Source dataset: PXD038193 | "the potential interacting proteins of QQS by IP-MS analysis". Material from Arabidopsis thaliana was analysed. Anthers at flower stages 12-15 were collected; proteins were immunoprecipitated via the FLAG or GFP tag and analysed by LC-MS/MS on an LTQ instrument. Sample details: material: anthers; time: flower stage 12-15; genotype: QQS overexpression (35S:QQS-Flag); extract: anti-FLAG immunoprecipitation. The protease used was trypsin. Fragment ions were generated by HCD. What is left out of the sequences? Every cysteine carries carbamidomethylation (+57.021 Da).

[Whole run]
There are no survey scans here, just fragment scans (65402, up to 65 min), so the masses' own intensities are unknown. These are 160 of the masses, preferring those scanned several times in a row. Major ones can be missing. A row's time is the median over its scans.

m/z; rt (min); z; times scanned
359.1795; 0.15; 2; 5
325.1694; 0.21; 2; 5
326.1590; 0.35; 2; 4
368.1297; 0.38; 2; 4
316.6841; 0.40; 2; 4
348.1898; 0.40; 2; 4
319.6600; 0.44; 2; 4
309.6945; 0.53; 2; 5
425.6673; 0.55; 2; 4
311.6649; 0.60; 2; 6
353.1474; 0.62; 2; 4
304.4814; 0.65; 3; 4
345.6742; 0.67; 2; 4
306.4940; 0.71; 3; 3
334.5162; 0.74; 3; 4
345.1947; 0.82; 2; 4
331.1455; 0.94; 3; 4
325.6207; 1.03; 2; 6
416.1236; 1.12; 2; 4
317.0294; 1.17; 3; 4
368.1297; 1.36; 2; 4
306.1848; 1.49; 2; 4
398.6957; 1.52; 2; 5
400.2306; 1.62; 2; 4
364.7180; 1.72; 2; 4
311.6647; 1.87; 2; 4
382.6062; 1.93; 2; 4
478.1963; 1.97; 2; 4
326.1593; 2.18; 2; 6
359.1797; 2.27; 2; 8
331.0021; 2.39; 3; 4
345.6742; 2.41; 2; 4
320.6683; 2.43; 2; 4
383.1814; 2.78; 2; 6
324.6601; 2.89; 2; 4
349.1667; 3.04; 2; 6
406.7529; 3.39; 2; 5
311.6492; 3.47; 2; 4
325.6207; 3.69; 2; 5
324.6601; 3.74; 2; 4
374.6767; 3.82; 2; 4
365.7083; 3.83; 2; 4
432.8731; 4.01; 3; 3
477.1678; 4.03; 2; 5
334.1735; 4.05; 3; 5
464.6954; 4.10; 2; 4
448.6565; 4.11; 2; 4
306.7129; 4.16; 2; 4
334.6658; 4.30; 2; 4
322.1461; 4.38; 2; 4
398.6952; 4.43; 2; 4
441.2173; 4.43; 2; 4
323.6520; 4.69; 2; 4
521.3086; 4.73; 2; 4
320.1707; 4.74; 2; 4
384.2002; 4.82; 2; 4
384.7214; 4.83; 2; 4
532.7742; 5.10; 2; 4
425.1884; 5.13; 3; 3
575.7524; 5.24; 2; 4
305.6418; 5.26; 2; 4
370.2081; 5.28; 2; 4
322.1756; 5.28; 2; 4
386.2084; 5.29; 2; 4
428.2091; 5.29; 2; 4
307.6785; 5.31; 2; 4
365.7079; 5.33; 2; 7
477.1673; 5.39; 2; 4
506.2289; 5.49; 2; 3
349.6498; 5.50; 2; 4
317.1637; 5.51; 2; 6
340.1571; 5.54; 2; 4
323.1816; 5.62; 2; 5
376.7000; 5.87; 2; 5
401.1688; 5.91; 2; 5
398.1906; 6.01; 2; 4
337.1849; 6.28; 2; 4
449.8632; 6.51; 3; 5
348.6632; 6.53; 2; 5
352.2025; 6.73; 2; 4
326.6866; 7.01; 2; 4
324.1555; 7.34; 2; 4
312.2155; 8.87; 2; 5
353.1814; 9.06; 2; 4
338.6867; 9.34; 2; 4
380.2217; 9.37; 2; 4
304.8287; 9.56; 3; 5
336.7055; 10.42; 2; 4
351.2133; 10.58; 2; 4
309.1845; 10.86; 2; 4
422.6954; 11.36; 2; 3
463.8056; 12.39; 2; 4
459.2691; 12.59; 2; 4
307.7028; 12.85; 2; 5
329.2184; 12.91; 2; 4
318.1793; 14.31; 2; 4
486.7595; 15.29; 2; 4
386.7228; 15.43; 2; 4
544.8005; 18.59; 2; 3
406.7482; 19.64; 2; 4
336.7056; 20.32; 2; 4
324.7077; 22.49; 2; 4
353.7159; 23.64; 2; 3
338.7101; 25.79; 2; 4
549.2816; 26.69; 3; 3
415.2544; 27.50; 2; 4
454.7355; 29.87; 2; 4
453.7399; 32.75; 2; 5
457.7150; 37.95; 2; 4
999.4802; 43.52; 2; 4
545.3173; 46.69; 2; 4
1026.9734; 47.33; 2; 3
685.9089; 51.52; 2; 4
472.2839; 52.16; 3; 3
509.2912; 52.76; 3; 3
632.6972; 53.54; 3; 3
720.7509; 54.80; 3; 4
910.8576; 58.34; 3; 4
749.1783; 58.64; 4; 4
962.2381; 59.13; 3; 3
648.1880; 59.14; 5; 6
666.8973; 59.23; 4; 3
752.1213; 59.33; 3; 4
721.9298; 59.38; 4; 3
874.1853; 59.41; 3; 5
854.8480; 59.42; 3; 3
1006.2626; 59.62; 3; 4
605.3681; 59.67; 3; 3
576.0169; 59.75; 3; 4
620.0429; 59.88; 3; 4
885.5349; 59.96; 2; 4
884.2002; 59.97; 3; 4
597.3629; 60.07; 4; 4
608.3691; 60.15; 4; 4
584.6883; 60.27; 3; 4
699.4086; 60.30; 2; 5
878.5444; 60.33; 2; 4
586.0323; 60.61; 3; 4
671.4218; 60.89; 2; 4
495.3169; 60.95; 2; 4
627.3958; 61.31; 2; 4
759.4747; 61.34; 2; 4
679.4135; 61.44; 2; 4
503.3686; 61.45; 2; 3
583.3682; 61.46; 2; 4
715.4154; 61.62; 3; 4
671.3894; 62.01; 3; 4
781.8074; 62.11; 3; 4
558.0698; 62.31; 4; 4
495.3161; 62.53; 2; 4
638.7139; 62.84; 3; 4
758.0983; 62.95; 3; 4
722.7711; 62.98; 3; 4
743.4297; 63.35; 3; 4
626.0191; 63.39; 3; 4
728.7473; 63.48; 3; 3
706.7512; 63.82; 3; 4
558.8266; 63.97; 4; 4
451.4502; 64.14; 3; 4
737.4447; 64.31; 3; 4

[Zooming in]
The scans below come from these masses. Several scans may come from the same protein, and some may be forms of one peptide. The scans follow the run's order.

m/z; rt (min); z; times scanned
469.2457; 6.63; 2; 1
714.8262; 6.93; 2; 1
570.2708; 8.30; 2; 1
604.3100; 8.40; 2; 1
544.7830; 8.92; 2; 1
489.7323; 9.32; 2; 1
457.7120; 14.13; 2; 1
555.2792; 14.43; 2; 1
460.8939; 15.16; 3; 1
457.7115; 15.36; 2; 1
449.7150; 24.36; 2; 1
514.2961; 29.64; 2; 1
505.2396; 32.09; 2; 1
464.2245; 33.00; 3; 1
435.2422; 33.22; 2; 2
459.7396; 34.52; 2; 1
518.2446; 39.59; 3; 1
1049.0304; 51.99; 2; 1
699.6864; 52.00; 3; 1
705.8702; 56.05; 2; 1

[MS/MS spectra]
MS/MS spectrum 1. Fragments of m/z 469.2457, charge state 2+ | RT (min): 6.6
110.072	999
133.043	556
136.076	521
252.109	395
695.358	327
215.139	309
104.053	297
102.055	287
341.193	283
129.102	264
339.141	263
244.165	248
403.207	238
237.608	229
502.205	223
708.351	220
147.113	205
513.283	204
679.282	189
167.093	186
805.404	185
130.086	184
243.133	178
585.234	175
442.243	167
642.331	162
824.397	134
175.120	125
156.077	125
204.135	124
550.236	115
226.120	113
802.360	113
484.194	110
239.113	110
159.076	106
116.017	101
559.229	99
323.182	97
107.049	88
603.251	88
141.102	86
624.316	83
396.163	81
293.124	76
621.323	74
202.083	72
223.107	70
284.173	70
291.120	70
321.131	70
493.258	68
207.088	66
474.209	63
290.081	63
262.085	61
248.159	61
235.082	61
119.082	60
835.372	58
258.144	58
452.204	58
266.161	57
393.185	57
Assignments: 147.113: y1 +K, 248.159: y2 +T, 493.258: y5 +SAS, 695.358: y7 +TT, 824.397: y8 +E, 243.133: b2 +IE, 129.102: y1-H2O, 130.086: y1-NH3, 215.139: a2, 102.055: immonium E
Top candidate: IETTSASTK
Assignment confidence: 0.75
Protein: DUF1216 domain-containing protein (At3g28830, A0A654FDI8), if the peptide is right

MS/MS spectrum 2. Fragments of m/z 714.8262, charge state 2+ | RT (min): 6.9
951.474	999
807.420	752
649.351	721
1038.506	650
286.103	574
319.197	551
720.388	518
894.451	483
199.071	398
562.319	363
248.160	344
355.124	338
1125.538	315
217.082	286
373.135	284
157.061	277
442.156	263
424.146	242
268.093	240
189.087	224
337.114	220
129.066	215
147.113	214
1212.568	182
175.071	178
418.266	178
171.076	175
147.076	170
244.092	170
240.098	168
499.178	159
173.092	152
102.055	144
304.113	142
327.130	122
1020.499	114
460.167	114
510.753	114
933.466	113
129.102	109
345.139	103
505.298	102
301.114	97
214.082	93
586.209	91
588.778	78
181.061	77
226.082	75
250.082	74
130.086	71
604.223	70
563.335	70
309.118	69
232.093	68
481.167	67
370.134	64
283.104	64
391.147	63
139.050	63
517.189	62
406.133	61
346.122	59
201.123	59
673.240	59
Assignments: 147.113: y1 +K, 248.160: y2 +T, 319.197: y3 +A, 418.266: y4 +V, 505.298: y5 +S, 562.319: y6 +G, 649.351: y7 +S, 720.388: y8 +A, 807.420: y9 +S, 894.451: y10 +S, 951.474: y11 +G, 1038.506: y12 +S, 1125.538: y13 +S, 1212.568: y14 +S, 217.082: b2 +ES, 304.113: b3 +S, 391.147: b4 +S, 129.102: y1-H2O, 130.086: y1-NH3, 933.466: y11-H2O, 1020.499: y12-H2O, 510.753: y12-H2O 2+, 199.071: b2-H2O, 286.103: b3-H2O, 373.135: b4-H2O, 460.167: b5-H2O, 517.189: b6-H2O, 604.223: b7-H2O, 102.055: a1, 189.087: a2, 147.076: internal SS-CO, 157.061: internal SS-H2O, 173.092: internal AT, 175.071: internal SS, 214.082: internal SSG-H2O, 232.093: internal SSG
Top candidate: ESSSSGSSASGSVATK
Assignment confidence: 0.99
Protein: DUF1216 domain-containing protein (At3g28830, A0A654FDI8)

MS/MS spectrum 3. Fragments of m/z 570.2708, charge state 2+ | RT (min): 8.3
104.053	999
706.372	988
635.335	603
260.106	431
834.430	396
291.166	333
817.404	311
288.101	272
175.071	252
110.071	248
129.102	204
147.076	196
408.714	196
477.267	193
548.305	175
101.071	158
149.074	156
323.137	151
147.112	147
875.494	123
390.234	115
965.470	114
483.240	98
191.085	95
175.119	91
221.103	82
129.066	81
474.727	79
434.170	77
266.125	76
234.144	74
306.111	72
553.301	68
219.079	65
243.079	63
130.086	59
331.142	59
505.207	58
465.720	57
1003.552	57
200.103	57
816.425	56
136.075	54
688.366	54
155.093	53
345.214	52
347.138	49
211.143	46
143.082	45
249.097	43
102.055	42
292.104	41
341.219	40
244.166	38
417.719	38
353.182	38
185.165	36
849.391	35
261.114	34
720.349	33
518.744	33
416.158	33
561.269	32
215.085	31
Assignments: 147.112: y1 +K, 234.144: y2 +S, 291.166: y3 +G, 390.234: y4 +V, 477.267: y5 +S, 548.305: y6 +A, 635.335: y7 +S, 706.372: y8 +A, 834.430: y9 +Q, 417.719: y9 2+, 965.470: y10 +M, 483.240: y10 2+, 175.071: b2 +SS, 306.111: b3 +M, 434.170: b4 +Q, 505.207: b5 +A, 129.102: y1-H2O, 130.086: y1-NH3, 688.366: y8-H2O, 816.425: y9-H2O, 817.404: y9-NH3, 408.714: y9-H2O 2+, 474.727: y10-NH3 2+, 288.101: b3-H2O, 416.158: b4-H2O, 147.076: a2, 561.269: parent-H2O 2+, 191.085: internal SM-CO, 200.103: internal QA, 219.079: internal SM, 260.106: internal MQ, 331.142: internal MQA, 347.138: internal SMQ, 101.071: immonium Q, 104.053: immonium M
Top candidate: SSMQASASVGSK
Assignment confidence: 0.99
Protein: DUF1216 domain-containing protein (At3g28830, A0A654FDI8)

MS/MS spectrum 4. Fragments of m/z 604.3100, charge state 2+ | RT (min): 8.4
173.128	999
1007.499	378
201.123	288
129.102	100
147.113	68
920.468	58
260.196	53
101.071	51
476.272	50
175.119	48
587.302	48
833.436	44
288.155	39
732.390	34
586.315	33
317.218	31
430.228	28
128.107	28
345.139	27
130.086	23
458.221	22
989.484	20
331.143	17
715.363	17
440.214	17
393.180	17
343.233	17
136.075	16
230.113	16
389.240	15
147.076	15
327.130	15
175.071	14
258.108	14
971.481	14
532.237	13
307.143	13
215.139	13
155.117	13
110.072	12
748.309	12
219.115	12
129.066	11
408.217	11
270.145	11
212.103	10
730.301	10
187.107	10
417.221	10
Assignments: 147.113: y1 +K, 260.196: y2 +L, 389.240: y3 +E, 476.272: y4 +S, 732.390: y6 +QQ, 833.436: y7 +T, 417.221: y7 2+, 920.468: y8 +S, 1007.499: y9 +S, 201.123: b2 +TV, 288.155: b3 +S, 129.102: y1-H2O, 130.086: y1-NH3, 586.315: y5-H2O, 587.302: y5-NH3, 715.363: y6-NH3, 408.217: y7-H2O 2+, 989.484: y9-H2O, 270.145: b3-H2O, 458.221: b5-H2O, 173.128: a2, 147.076: internal SS-CO, 175.071: internal SS, 187.107: internal VS, 212.103: internal TQ-H2O, 230.113: internal TQ, 327.130: internal QSE-H2O, 345.139: internal QSE, 101.071: immonium Q
Top candidate: TVSSTQQSELK
Assignment confidence: 0.99
Protein: DUF1216 domain-containing protein (At3g28830, A0A654FDI8)

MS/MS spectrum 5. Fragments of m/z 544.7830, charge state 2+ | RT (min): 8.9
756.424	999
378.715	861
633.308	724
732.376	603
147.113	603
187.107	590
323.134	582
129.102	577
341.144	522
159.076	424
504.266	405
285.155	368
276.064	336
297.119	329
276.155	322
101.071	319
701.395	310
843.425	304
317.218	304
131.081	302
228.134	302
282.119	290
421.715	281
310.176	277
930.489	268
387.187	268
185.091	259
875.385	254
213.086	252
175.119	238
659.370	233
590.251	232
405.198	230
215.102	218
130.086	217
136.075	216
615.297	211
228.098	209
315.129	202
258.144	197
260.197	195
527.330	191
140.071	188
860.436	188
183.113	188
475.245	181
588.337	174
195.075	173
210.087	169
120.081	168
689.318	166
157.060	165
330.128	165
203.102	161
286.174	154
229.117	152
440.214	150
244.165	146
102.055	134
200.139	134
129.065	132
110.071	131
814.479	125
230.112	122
Assignments: 147.113: y1 +K, 244.165: y2 +P, 475.245: y5 +SSG, 588.337: y6 +L, 659.370: y7 +A, 756.424: y8 +P, 378.715: y8 2+, 930.489: y10 +SS, 159.076: b2 +AS, 129.102: y1-H2O, 130.086: y1-NH3, 228.098: b3-H2O, 315.129: b4-H2O, 131.081: a2
Top candidate: ASSSPALSSGPK
Assignment confidence: 0.99
Protein: Stearoyl-[acyl-carrier-protein] 9-desaturase 7, chloroplastic (FAB2, O22832)

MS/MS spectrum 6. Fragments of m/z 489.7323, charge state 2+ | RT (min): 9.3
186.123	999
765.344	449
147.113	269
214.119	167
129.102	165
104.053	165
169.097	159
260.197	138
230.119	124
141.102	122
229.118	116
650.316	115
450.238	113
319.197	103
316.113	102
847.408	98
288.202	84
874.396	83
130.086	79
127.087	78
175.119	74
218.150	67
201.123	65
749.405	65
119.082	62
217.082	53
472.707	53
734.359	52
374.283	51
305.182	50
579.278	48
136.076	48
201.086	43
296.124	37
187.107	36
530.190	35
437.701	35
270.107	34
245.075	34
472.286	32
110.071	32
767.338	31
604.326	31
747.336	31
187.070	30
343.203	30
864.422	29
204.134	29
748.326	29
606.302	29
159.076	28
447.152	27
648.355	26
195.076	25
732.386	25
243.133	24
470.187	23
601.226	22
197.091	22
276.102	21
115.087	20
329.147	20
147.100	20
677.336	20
Assignments: 147.113: y1 +K, 218.150: y2 +A, 319.197: y3 +T, 450.238: y4 +M, 579.278: y5 +E, 650.316: y6 +A, 765.344: y7 +D, 214.119: b2 +NV, 329.147: b3 +D, 129.102: y1-H2O, 130.086: y1-NH3, 201.123: y2-NH3, 747.336: y7-H2O, 197.091: b2-NH3, 186.123: a2, 159.076: internal DA-CO, 187.070: internal DA, 201.086: internal AE, 316.113: internal DAE, 447.152: internal DAEM, 104.053: immonium M
Top candidate: NVDAEMTAK
Assignment confidence: 0.99
Protein: DUF1216 domain-containing protein (At3g28830, A0A654FDI8)

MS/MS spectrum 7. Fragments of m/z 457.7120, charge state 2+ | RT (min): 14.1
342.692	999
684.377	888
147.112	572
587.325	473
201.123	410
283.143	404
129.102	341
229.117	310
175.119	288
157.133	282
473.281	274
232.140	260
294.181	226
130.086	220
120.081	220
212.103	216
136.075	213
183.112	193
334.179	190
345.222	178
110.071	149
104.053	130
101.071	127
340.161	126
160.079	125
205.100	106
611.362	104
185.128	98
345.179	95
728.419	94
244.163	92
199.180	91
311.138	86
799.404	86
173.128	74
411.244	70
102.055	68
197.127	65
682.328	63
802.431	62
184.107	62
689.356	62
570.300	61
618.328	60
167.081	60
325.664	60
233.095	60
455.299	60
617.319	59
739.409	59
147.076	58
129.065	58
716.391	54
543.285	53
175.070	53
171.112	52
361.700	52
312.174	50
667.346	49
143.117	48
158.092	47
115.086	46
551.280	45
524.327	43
Assignments: 147.112: y1 +K, 551.280: y5, 682.328: y6 +M, 233.095: b2 +MT, 129.102: y1-H2O, 130.086: y1-NH3, 618.328: y6-CH4SO, 205.100: a2, 104.053: immonium M
Top candidate: MTMLSM[+15.9949]GK
Assignment confidence: 0.75
Could also be: MTM[+15.9949]LSMGK (0.10)
These differ only in where the modification sits.
Protein: DUF1216 domain-containing protein (At3g28830, A0A654FDI8)

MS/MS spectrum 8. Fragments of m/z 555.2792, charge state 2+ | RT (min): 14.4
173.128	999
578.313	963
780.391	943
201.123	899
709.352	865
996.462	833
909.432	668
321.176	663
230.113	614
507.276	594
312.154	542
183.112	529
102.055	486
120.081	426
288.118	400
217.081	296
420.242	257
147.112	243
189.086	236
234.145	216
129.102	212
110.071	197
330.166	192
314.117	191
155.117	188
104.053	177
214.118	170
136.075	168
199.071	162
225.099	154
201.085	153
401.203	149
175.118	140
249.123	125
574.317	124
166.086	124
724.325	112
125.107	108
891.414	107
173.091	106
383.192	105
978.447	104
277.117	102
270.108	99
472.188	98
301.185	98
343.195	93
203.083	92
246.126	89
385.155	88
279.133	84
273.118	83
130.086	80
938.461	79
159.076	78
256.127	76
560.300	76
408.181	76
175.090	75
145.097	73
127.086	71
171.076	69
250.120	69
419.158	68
Assignments: 147.112: y1 +K, 234.145: y2 +S, 321.176: y3 +S, 420.242: y4 +V, 507.276: y5 +S, 578.313: y6 +A, 709.352: y7 +M, 780.391: y8 +A, 909.432: y9 +E, 996.462: y10 +S, 201.123: b2 +LS, 330.166: b3 +E, 401.203: b4 +A, 129.102: y1-H2O, 130.086: y1-NH3, 560.300: y6-H2O, 891.414: y9-H2O, 978.447: y10-H2O, 183.112: b2-H2O, 312.154: b3-H2O, 383.192: b4-H2O, 173.128: a2, 159.076: internal AS, 173.091: internal EA-CO, 175.090: internal AM-CO, 189.086: internal SE-CO, 199.071: internal SE-H2O, 201.085: internal EA, 203.083: internal AM, 217.081: internal SE, 270.108: internal SEA-H2O, 288.118: internal SEA, 419.158: internal SEAM, 102.055: immonium E, 104.053: immonium M
Top candidate: LSEAMASVSSK
Assignment confidence: 0.99
Protein: DUF1216 domain-containing protein (At3g28830, A0A654FDI8)

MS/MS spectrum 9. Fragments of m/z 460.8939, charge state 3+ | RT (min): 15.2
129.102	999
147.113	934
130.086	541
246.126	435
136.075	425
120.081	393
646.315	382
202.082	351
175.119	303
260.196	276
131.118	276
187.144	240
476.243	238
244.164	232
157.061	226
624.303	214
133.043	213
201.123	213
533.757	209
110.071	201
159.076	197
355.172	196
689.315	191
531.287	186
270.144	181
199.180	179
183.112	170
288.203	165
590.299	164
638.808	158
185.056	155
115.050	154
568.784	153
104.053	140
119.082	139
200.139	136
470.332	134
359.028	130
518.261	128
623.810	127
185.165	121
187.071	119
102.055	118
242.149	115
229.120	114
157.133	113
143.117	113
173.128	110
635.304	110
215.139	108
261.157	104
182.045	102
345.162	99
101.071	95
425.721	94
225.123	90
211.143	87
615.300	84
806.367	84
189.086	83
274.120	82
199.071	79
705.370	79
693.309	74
Assignments: 147.113: y1 +K, 260.196: y2 +L, 635.304: y5 +DEM, 425.721: y7 2+ +SK, 476.243: y8 2+ +T, 533.757: y9 2+ +D, 590.299: y10 2+ +L, 202.082: b2 +SN, 129.102: y1-H2O, 130.086: y1-NH3, 638.808: y11-NH3 2+, 185.056: b2-NH3, 102.055: immonium E, 104.053: immonium M
Top candidate: SNLDTSKDEMLK
Assignment confidence: 0.99
Protein: DUF1216 domain-containing protein (At3g28830, A0A654FDI8)

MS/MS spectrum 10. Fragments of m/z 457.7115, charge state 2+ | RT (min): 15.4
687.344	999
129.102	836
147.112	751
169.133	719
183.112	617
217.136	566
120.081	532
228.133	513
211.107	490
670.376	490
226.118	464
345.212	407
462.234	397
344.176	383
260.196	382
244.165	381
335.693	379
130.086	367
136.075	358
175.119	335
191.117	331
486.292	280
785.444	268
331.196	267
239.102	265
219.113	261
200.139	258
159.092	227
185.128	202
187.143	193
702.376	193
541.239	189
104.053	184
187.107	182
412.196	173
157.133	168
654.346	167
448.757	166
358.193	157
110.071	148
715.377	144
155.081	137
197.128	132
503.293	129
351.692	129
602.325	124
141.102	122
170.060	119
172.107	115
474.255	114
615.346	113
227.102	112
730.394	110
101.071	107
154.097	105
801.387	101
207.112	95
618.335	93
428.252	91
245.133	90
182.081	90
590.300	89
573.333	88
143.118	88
Assignments: 147.112: y1 +K, 129.102: y1-H2O, 130.086: y1-NH3, 187.107: y2-NH3, 104.053: immonium M
Top candidate: M[+15.9949]TMLSMGK
Assignment confidence: 0.30
Could also be: MTM[+15.9949]LSMGK (0.20); MTMLSM[+15.9949]GK (0.10)
These differ only in where the modification sits.
Protein: DUF1216 domain-containing protein (At3g28830, A0A654FDI8), if the peptide is right

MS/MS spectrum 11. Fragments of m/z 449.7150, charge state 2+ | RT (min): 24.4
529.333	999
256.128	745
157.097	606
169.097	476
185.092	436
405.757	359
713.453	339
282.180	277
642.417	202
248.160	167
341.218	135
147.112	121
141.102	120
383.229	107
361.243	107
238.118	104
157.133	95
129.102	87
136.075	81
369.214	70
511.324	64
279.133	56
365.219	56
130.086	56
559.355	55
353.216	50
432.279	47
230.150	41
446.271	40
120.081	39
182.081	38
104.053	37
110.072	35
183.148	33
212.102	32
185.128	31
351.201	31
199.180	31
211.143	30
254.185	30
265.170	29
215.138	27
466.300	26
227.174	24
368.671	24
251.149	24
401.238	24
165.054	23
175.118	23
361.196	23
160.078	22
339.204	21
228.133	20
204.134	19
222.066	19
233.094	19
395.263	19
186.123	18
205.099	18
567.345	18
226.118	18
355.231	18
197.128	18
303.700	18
Assignments: 147.112: y1 +K, 204.134: y2 +G, 233.094: b2 +MT, 129.102: y1-H2O, 130.086: y1-NH3, 186.123: y2-H2O, 205.099: a2, 104.053: immonium M
Top candidate: MTMLSMGK
Assignment confidence: 0.90
Protein: DUF1216 domain-containing protein (At3g28830, A0A654FDI8)
Probably co-isolated: SPAIPALTK, charge 2, m/z 449.27; its peaks: 185.092: b2, 248.160: y2, 256.128: b3, 361.243: y3, 369.214: b4, 432.279: y4, 529.333: y5, 642.417: y6, 713.453: y7

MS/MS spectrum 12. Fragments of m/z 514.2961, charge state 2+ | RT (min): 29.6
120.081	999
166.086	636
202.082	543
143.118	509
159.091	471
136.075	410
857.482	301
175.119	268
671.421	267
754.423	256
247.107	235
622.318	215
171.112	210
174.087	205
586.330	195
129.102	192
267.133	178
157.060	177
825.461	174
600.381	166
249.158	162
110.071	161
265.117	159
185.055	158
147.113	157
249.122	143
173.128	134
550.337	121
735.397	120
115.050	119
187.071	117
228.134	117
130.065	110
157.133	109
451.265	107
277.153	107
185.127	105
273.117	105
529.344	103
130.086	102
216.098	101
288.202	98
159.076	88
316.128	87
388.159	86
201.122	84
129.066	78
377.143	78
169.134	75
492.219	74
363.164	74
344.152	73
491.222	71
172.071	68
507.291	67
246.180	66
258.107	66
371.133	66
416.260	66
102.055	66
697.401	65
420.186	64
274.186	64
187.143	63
Assignments: 175.119: y1 +R, 288.202: y2 +I, 416.260: y3 +Q, 529.344: y4 +L, 600.381: y5 +A, 671.421: y6 +A, 857.482: y8 +GE, 171.112: b2 +GL, 228.134: b3 +G, 143.118: a2, 102.055: immonium E
Top candidate: GLGEAALQIR
Assignment confidence: 0.99
Protein: HXXXD-type acyl-transferase family protein (At3g50270, A0A384L9F6)

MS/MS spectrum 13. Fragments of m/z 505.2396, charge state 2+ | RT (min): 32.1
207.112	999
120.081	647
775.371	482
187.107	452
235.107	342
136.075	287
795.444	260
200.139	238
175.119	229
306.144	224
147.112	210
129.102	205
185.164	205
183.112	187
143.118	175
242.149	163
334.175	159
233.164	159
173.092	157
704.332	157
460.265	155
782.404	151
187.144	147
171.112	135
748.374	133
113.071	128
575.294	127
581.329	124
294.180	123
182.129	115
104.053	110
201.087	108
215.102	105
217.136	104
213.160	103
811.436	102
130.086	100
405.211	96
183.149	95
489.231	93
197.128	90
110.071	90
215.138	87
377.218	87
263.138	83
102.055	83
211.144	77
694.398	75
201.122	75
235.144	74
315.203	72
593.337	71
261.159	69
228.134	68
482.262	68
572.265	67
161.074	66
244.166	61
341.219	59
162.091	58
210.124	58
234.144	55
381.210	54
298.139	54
Assignments: 175.119: y1 +R, 460.265: y3 +WV, 575.294: y4 +D, 704.332: y5 +E, 775.371: y6 +A, 235.107: b2 +SF, 306.144: b3 +A, 207.112: a2, 102.055: immonium E, 120.081: immonium F
Top candidate: SFAEDWVR
Assignment confidence: 0.99
Protein: HXXXD-type acyl-transferase family protein (At3g50270, A0A384L9F6)

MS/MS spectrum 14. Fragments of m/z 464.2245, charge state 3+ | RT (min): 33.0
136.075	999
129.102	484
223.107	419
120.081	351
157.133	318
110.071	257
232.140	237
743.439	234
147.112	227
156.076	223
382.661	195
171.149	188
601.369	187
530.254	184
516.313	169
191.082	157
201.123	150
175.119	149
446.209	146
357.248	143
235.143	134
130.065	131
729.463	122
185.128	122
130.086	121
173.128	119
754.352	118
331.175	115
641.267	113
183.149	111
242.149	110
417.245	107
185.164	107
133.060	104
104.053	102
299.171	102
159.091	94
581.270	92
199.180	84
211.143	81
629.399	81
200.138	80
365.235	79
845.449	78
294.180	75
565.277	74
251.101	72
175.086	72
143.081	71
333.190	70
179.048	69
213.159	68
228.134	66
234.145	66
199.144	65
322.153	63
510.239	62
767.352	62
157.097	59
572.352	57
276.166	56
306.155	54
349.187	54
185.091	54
Assignments: 175.119: y1 +R, 232.140: y2 +G, 641.267: y5 +MYD, 754.352: y6 +L, 446.209: y7 2+ +H, 530.254: y9 2+ +PA, 201.123: b2 +IS, 173.128: a2, 306.155: internal PAH, 104.053: immonium M, 110.071: immonium H, 136.075: immonium Y
Top candidate: ISMPAHLMYDGR
Assignment confidence: 0.99
Protein: Stearoyl-[acyl-carrier-protein] 9-desaturase 7, chloroplastic (FAB2, O22832) (or a close relative)

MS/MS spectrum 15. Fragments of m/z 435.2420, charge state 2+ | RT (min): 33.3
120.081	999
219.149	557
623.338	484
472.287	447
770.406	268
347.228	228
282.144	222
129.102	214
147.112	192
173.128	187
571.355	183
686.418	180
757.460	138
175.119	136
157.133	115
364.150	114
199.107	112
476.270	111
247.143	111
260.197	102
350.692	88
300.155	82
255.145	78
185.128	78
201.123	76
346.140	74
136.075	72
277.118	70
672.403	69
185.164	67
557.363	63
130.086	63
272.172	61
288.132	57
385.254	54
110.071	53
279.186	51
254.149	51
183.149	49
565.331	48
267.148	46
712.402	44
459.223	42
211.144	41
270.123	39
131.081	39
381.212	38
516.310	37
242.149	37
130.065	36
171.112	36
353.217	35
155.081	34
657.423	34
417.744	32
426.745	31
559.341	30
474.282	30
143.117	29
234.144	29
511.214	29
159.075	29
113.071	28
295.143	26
Assignments: 147.112: y1 +K, 260.197: y2 +L, 347.228: y3 +S, 476.270: y4 +E, 623.338: y5 +F, 770.406: y6 +F, 247.143: b2 +VF, 129.102: y1-H2O, 130.086: y1-NH3, 219.149: a2, 173.128: internal SL-CO, 201.123: internal SL, 267.148: internal FF-CO, 277.118: internal FE, 295.143: internal FF, 346.140: internal FES-H2O, 364.150: internal FES, 511.214: internal FFES, 120.081: immonium F
Top candidate: VFFESLK
Assignment confidence: 0.95
Protein: DUF1216 domain-containing protein (At3g28830, A0A654FDI8)

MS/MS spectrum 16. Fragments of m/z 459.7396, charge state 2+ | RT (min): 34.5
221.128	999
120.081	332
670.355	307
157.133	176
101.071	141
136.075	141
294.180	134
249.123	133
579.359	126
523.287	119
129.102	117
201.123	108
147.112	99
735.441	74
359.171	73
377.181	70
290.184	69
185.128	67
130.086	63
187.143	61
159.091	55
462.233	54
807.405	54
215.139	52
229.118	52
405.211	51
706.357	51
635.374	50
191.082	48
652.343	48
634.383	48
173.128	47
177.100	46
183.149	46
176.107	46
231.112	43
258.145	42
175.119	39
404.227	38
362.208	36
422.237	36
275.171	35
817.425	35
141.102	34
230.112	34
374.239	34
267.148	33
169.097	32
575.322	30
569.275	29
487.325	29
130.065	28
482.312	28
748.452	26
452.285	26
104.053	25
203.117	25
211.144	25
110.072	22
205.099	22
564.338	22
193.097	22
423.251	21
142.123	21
Assignments: 147.112: y1 +K, 294.180: y2 +F, 422.237: y3 +Q, 523.287: y4 +T, 670.355: y5 +F, 817.425: y6 +F, 249.123: b2 +TF, 129.102: y1-H2O, 130.086: y1-NH3, 404.227: y3-H2O, 405.211: y3-NH3, 652.343: y5-H2O, 231.112: b2-H2O, 221.128: a2, 230.112: internal TQ, 359.171: internal FTQ-H2O, 377.181: internal FTQ, 101.071: immonium Q, 120.081: immonium F
Top candidate: TFFTQFK
Assignment confidence: 0.99
Protein: DUF1216 domain-containing protein (At3g28830, A0A654FDI8)

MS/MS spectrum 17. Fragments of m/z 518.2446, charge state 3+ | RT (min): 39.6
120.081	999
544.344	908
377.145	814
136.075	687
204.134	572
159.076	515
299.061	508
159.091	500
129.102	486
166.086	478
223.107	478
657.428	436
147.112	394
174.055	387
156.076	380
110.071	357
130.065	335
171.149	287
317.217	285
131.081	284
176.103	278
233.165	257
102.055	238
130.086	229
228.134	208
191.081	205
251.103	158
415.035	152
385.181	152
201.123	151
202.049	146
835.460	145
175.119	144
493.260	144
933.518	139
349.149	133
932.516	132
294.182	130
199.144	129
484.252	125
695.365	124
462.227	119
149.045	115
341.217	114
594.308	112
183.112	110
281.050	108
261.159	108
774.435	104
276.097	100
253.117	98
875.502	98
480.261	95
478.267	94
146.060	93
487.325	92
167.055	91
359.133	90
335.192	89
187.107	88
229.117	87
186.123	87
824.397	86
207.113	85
Assignments: 147.112: y1 +K, 335.192: y3 +ST, 493.260: y5 +SA, 594.308: y6 +T, 824.397: y8 +ET, 251.103: b2 +SY, 129.102: y1-H2O, 130.086: y1-NH3, 223.107: a2, 102.055: immonium E, 120.081: immonium F, 136.075: immonium Y
Top candidate: SYMSFIETTSASTK
Assignment confidence: 0.99
Protein: DUF1216 domain-containing protein (At3g28830, A0A654FDI8)

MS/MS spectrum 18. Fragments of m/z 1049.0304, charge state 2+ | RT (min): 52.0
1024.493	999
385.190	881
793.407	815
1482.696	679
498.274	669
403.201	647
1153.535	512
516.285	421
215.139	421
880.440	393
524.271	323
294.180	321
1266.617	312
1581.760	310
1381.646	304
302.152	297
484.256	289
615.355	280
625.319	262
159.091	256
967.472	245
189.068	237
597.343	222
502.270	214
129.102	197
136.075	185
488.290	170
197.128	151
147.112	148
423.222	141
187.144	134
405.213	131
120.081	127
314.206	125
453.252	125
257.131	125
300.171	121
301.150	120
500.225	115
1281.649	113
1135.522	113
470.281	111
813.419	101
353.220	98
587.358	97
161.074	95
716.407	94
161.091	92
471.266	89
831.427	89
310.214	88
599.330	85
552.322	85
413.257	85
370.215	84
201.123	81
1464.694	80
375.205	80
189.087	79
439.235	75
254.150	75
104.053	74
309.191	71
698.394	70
Assignments: 147.112: y1 +K, 294.180: y2 +F, 423.222: y3 +E, 524.271: y4 +T, 625.319: y5 +T, 793.407: y7 +PA, 880.440: y8 +S, 967.472: y9 +S, 1024.493: y10 +G, 1153.535: y11 +E, 1266.617: y12 +L, 1381.646: y13 +D, 1482.696: y14 +T, 1581.760: y15 +V, 189.068: b2 +GM, 302.152: b3 +I, 403.201: b4 +T, 516.285: b5 +L, 615.355: b6 +V, 716.407: b7 +T, 831.427: b8 +D, 129.102: y1-H2O, 405.213: y3-H2O, 1135.522: y11-H2O, 1464.694: y14-H2O, 385.190: b4-H2O, 498.274: b5-H2O, 597.343: b6-H2O, 698.394: b7-H2O, 813.419: b8-H2O, 161.074: a2, 375.205: a4, 488.290: a5, 587.358: a6, 187.144: internal IT-CO, 197.128: internal IT-H2O, 201.123: internal VT, 215.139: internal IT, 314.206: internal TLV, 104.053: immonium M, 120.081: immonium F
Top candidate: GMITLVTDLEGSSPATTEFK
Assignment confidence: 0.99
Protein: DUF1216 domain-containing protein (At3g28830, A0A654FDI8)

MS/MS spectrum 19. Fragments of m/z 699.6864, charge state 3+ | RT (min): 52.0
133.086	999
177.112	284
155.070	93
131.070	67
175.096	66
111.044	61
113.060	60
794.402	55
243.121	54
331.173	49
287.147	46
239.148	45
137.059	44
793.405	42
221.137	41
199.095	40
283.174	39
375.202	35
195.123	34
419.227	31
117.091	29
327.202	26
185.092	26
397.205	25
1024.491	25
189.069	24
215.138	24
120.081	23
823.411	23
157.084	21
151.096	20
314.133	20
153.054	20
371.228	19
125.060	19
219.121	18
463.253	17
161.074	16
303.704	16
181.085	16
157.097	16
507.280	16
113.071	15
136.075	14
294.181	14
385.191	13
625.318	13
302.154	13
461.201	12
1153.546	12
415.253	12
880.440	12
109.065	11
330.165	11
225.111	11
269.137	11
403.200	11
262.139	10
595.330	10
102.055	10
The same neutral mass as scan 18, at another charge and at about the same time. Recurring here: scan 18's b3, b4, y2, y5, y7, y8, y10 and y11.
Assignments: 294.181: y2 +FK, 625.318: y5 +TTE, 793.405: y7 +PA, 397.205: y7 2+, 880.440: y8 +S, 1024.491: y10 +GS, 1153.546: y11 +E, 189.069: b2 +GM, 302.154: b3 +I, 403.200: b4 +T, 385.191: b4-H2O, 161.074: a2, 102.055: immonium E, 120.081: immonium F
Top candidate: GMITLVTDLEGSSPATTEFK
Assignment confidence: 0.90
Protein: DUF1216 domain-containing protein (At3g28830, A0A654FDI8)

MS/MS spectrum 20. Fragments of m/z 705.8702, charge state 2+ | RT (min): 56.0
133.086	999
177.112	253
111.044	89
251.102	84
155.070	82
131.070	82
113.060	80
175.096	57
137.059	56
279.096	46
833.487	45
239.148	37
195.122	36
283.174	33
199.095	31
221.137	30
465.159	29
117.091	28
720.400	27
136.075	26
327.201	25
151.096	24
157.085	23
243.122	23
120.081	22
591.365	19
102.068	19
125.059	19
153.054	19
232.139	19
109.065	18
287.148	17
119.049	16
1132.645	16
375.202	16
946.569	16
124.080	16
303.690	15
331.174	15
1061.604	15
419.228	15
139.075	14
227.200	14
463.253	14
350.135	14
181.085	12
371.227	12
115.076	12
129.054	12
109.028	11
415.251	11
Assignments: 232.139: y2 +GR, 591.365: y5 +FLV, 720.400: y6 +E, 833.487: y7 +L, 946.569: y8 +I, 1061.604: y9 +D, 1132.645: y10 +A, 279.096: b2 +DY, 350.135: b3 +A, 465.159: b4 +D, 251.102: a2, 120.081: immonium F, 136.075: immonium Y
Top candidate: DYADILEFLVGR
Assignment confidence: 0.90
Protein: Stearoyl-[acyl-carrier-protein] 9-desaturase 7, chloroplastic (FAB2, O22832) (or a close relative)

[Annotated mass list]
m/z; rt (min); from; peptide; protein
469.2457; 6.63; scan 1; IETTSASTK (uncertain); DUF1216 domain-containing protein (A0A654FDI8), if the peptide is right
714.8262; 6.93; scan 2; ESSSSGSSASGSVATK; DUF1216 domain-containing protein (A0A654FDI8)
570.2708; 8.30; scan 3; SSMQASASVGSK; DUF1216 domain-containing protein (A0A654FDI8)
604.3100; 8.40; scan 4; TVSSTQQSELK; DUF1216 domain-containing protein (A0A654FDI8)
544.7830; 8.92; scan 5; ASSSPALSSGPK; FAB2
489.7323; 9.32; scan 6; NVDAEMTAK; DUF1216 domain-containing protein (A0A654FDI8)
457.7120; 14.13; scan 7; MTMLSM[+15.9949]GK (site uncertain); DUF1216 domain-containing protein (A0A654FDI8)
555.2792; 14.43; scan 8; LSEAMASVSSK; DUF1216 domain-containing protein (A0A654FDI8)
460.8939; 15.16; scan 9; SNLDTSKDEMLK; DUF1216 domain-containing protein (A0A654FDI8)
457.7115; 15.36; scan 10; M[+15.9949]TMLSMGK (only a guess); DUF1216 domain-containing protein (A0A654FDI8), if the peptide is right
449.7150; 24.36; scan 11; MTMLSMGK; DUF1216 domain-containing protein (A0A654FDI8)
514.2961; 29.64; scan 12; GLGEAALQIR; HXXXD-type acyl-transferase family protein (A0A384L9F6)
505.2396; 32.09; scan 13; SFAEDWVR; HXXXD-type acyl-transferase family protein (A0A384L9F6)
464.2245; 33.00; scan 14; ISMPAHLMYDGR; FAB2 (or a close relative)
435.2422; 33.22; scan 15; VFFESLK; DUF1216 domain-containing protein (A0A654FDI8)
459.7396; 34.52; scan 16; TFFTQFK; DUF1216 domain-containing protein (A0A654FDI8)
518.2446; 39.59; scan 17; SYMSFIETTSASTK; DUF1216 domain-containing protein (A0A654FDI8)
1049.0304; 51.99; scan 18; GMITLVTDLEGSSPATTEFK; DUF1216 domain-containing protein (A0A654FDI8)
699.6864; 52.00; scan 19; GMITLVTDLEGSSPATTEFK; DUF1216 domain-containing protein (A0A654FDI8)
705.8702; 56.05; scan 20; DYADILEFLVGR; FAB2 (or a close relative)

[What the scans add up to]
- Scans 2, 3, 4, 6, 7, 8, 9, 11, 15, 16, 17, 18 and 19: 11 peptides of DUF1216 domain-containing protein (At3g28830, A0A654FDI8). These scans cover residues 50-99, 126-133, 224-239, 399-417, 433-443, 452-463 and 480-490 of its 539 residues. Scans 1 and 10 may belong here too.
- Scans 5, 14 and 20: 3 peptides of Stearoyl-[acyl-carrier-protein] 9-desaturase 7, chloroplastic (FAB2, O22832). These scans cover residues 36-47, 301-312 and 334-345 of its 401 residues. 2 of the peptides could also come from a close relative.
- Scans 12 and 13: 2 peptides of HXXXD-type acyl-transferase family protein (At3g50270, A0A384L9F6). These scans cover residues 331-340 and 353-360 of its 450 residues.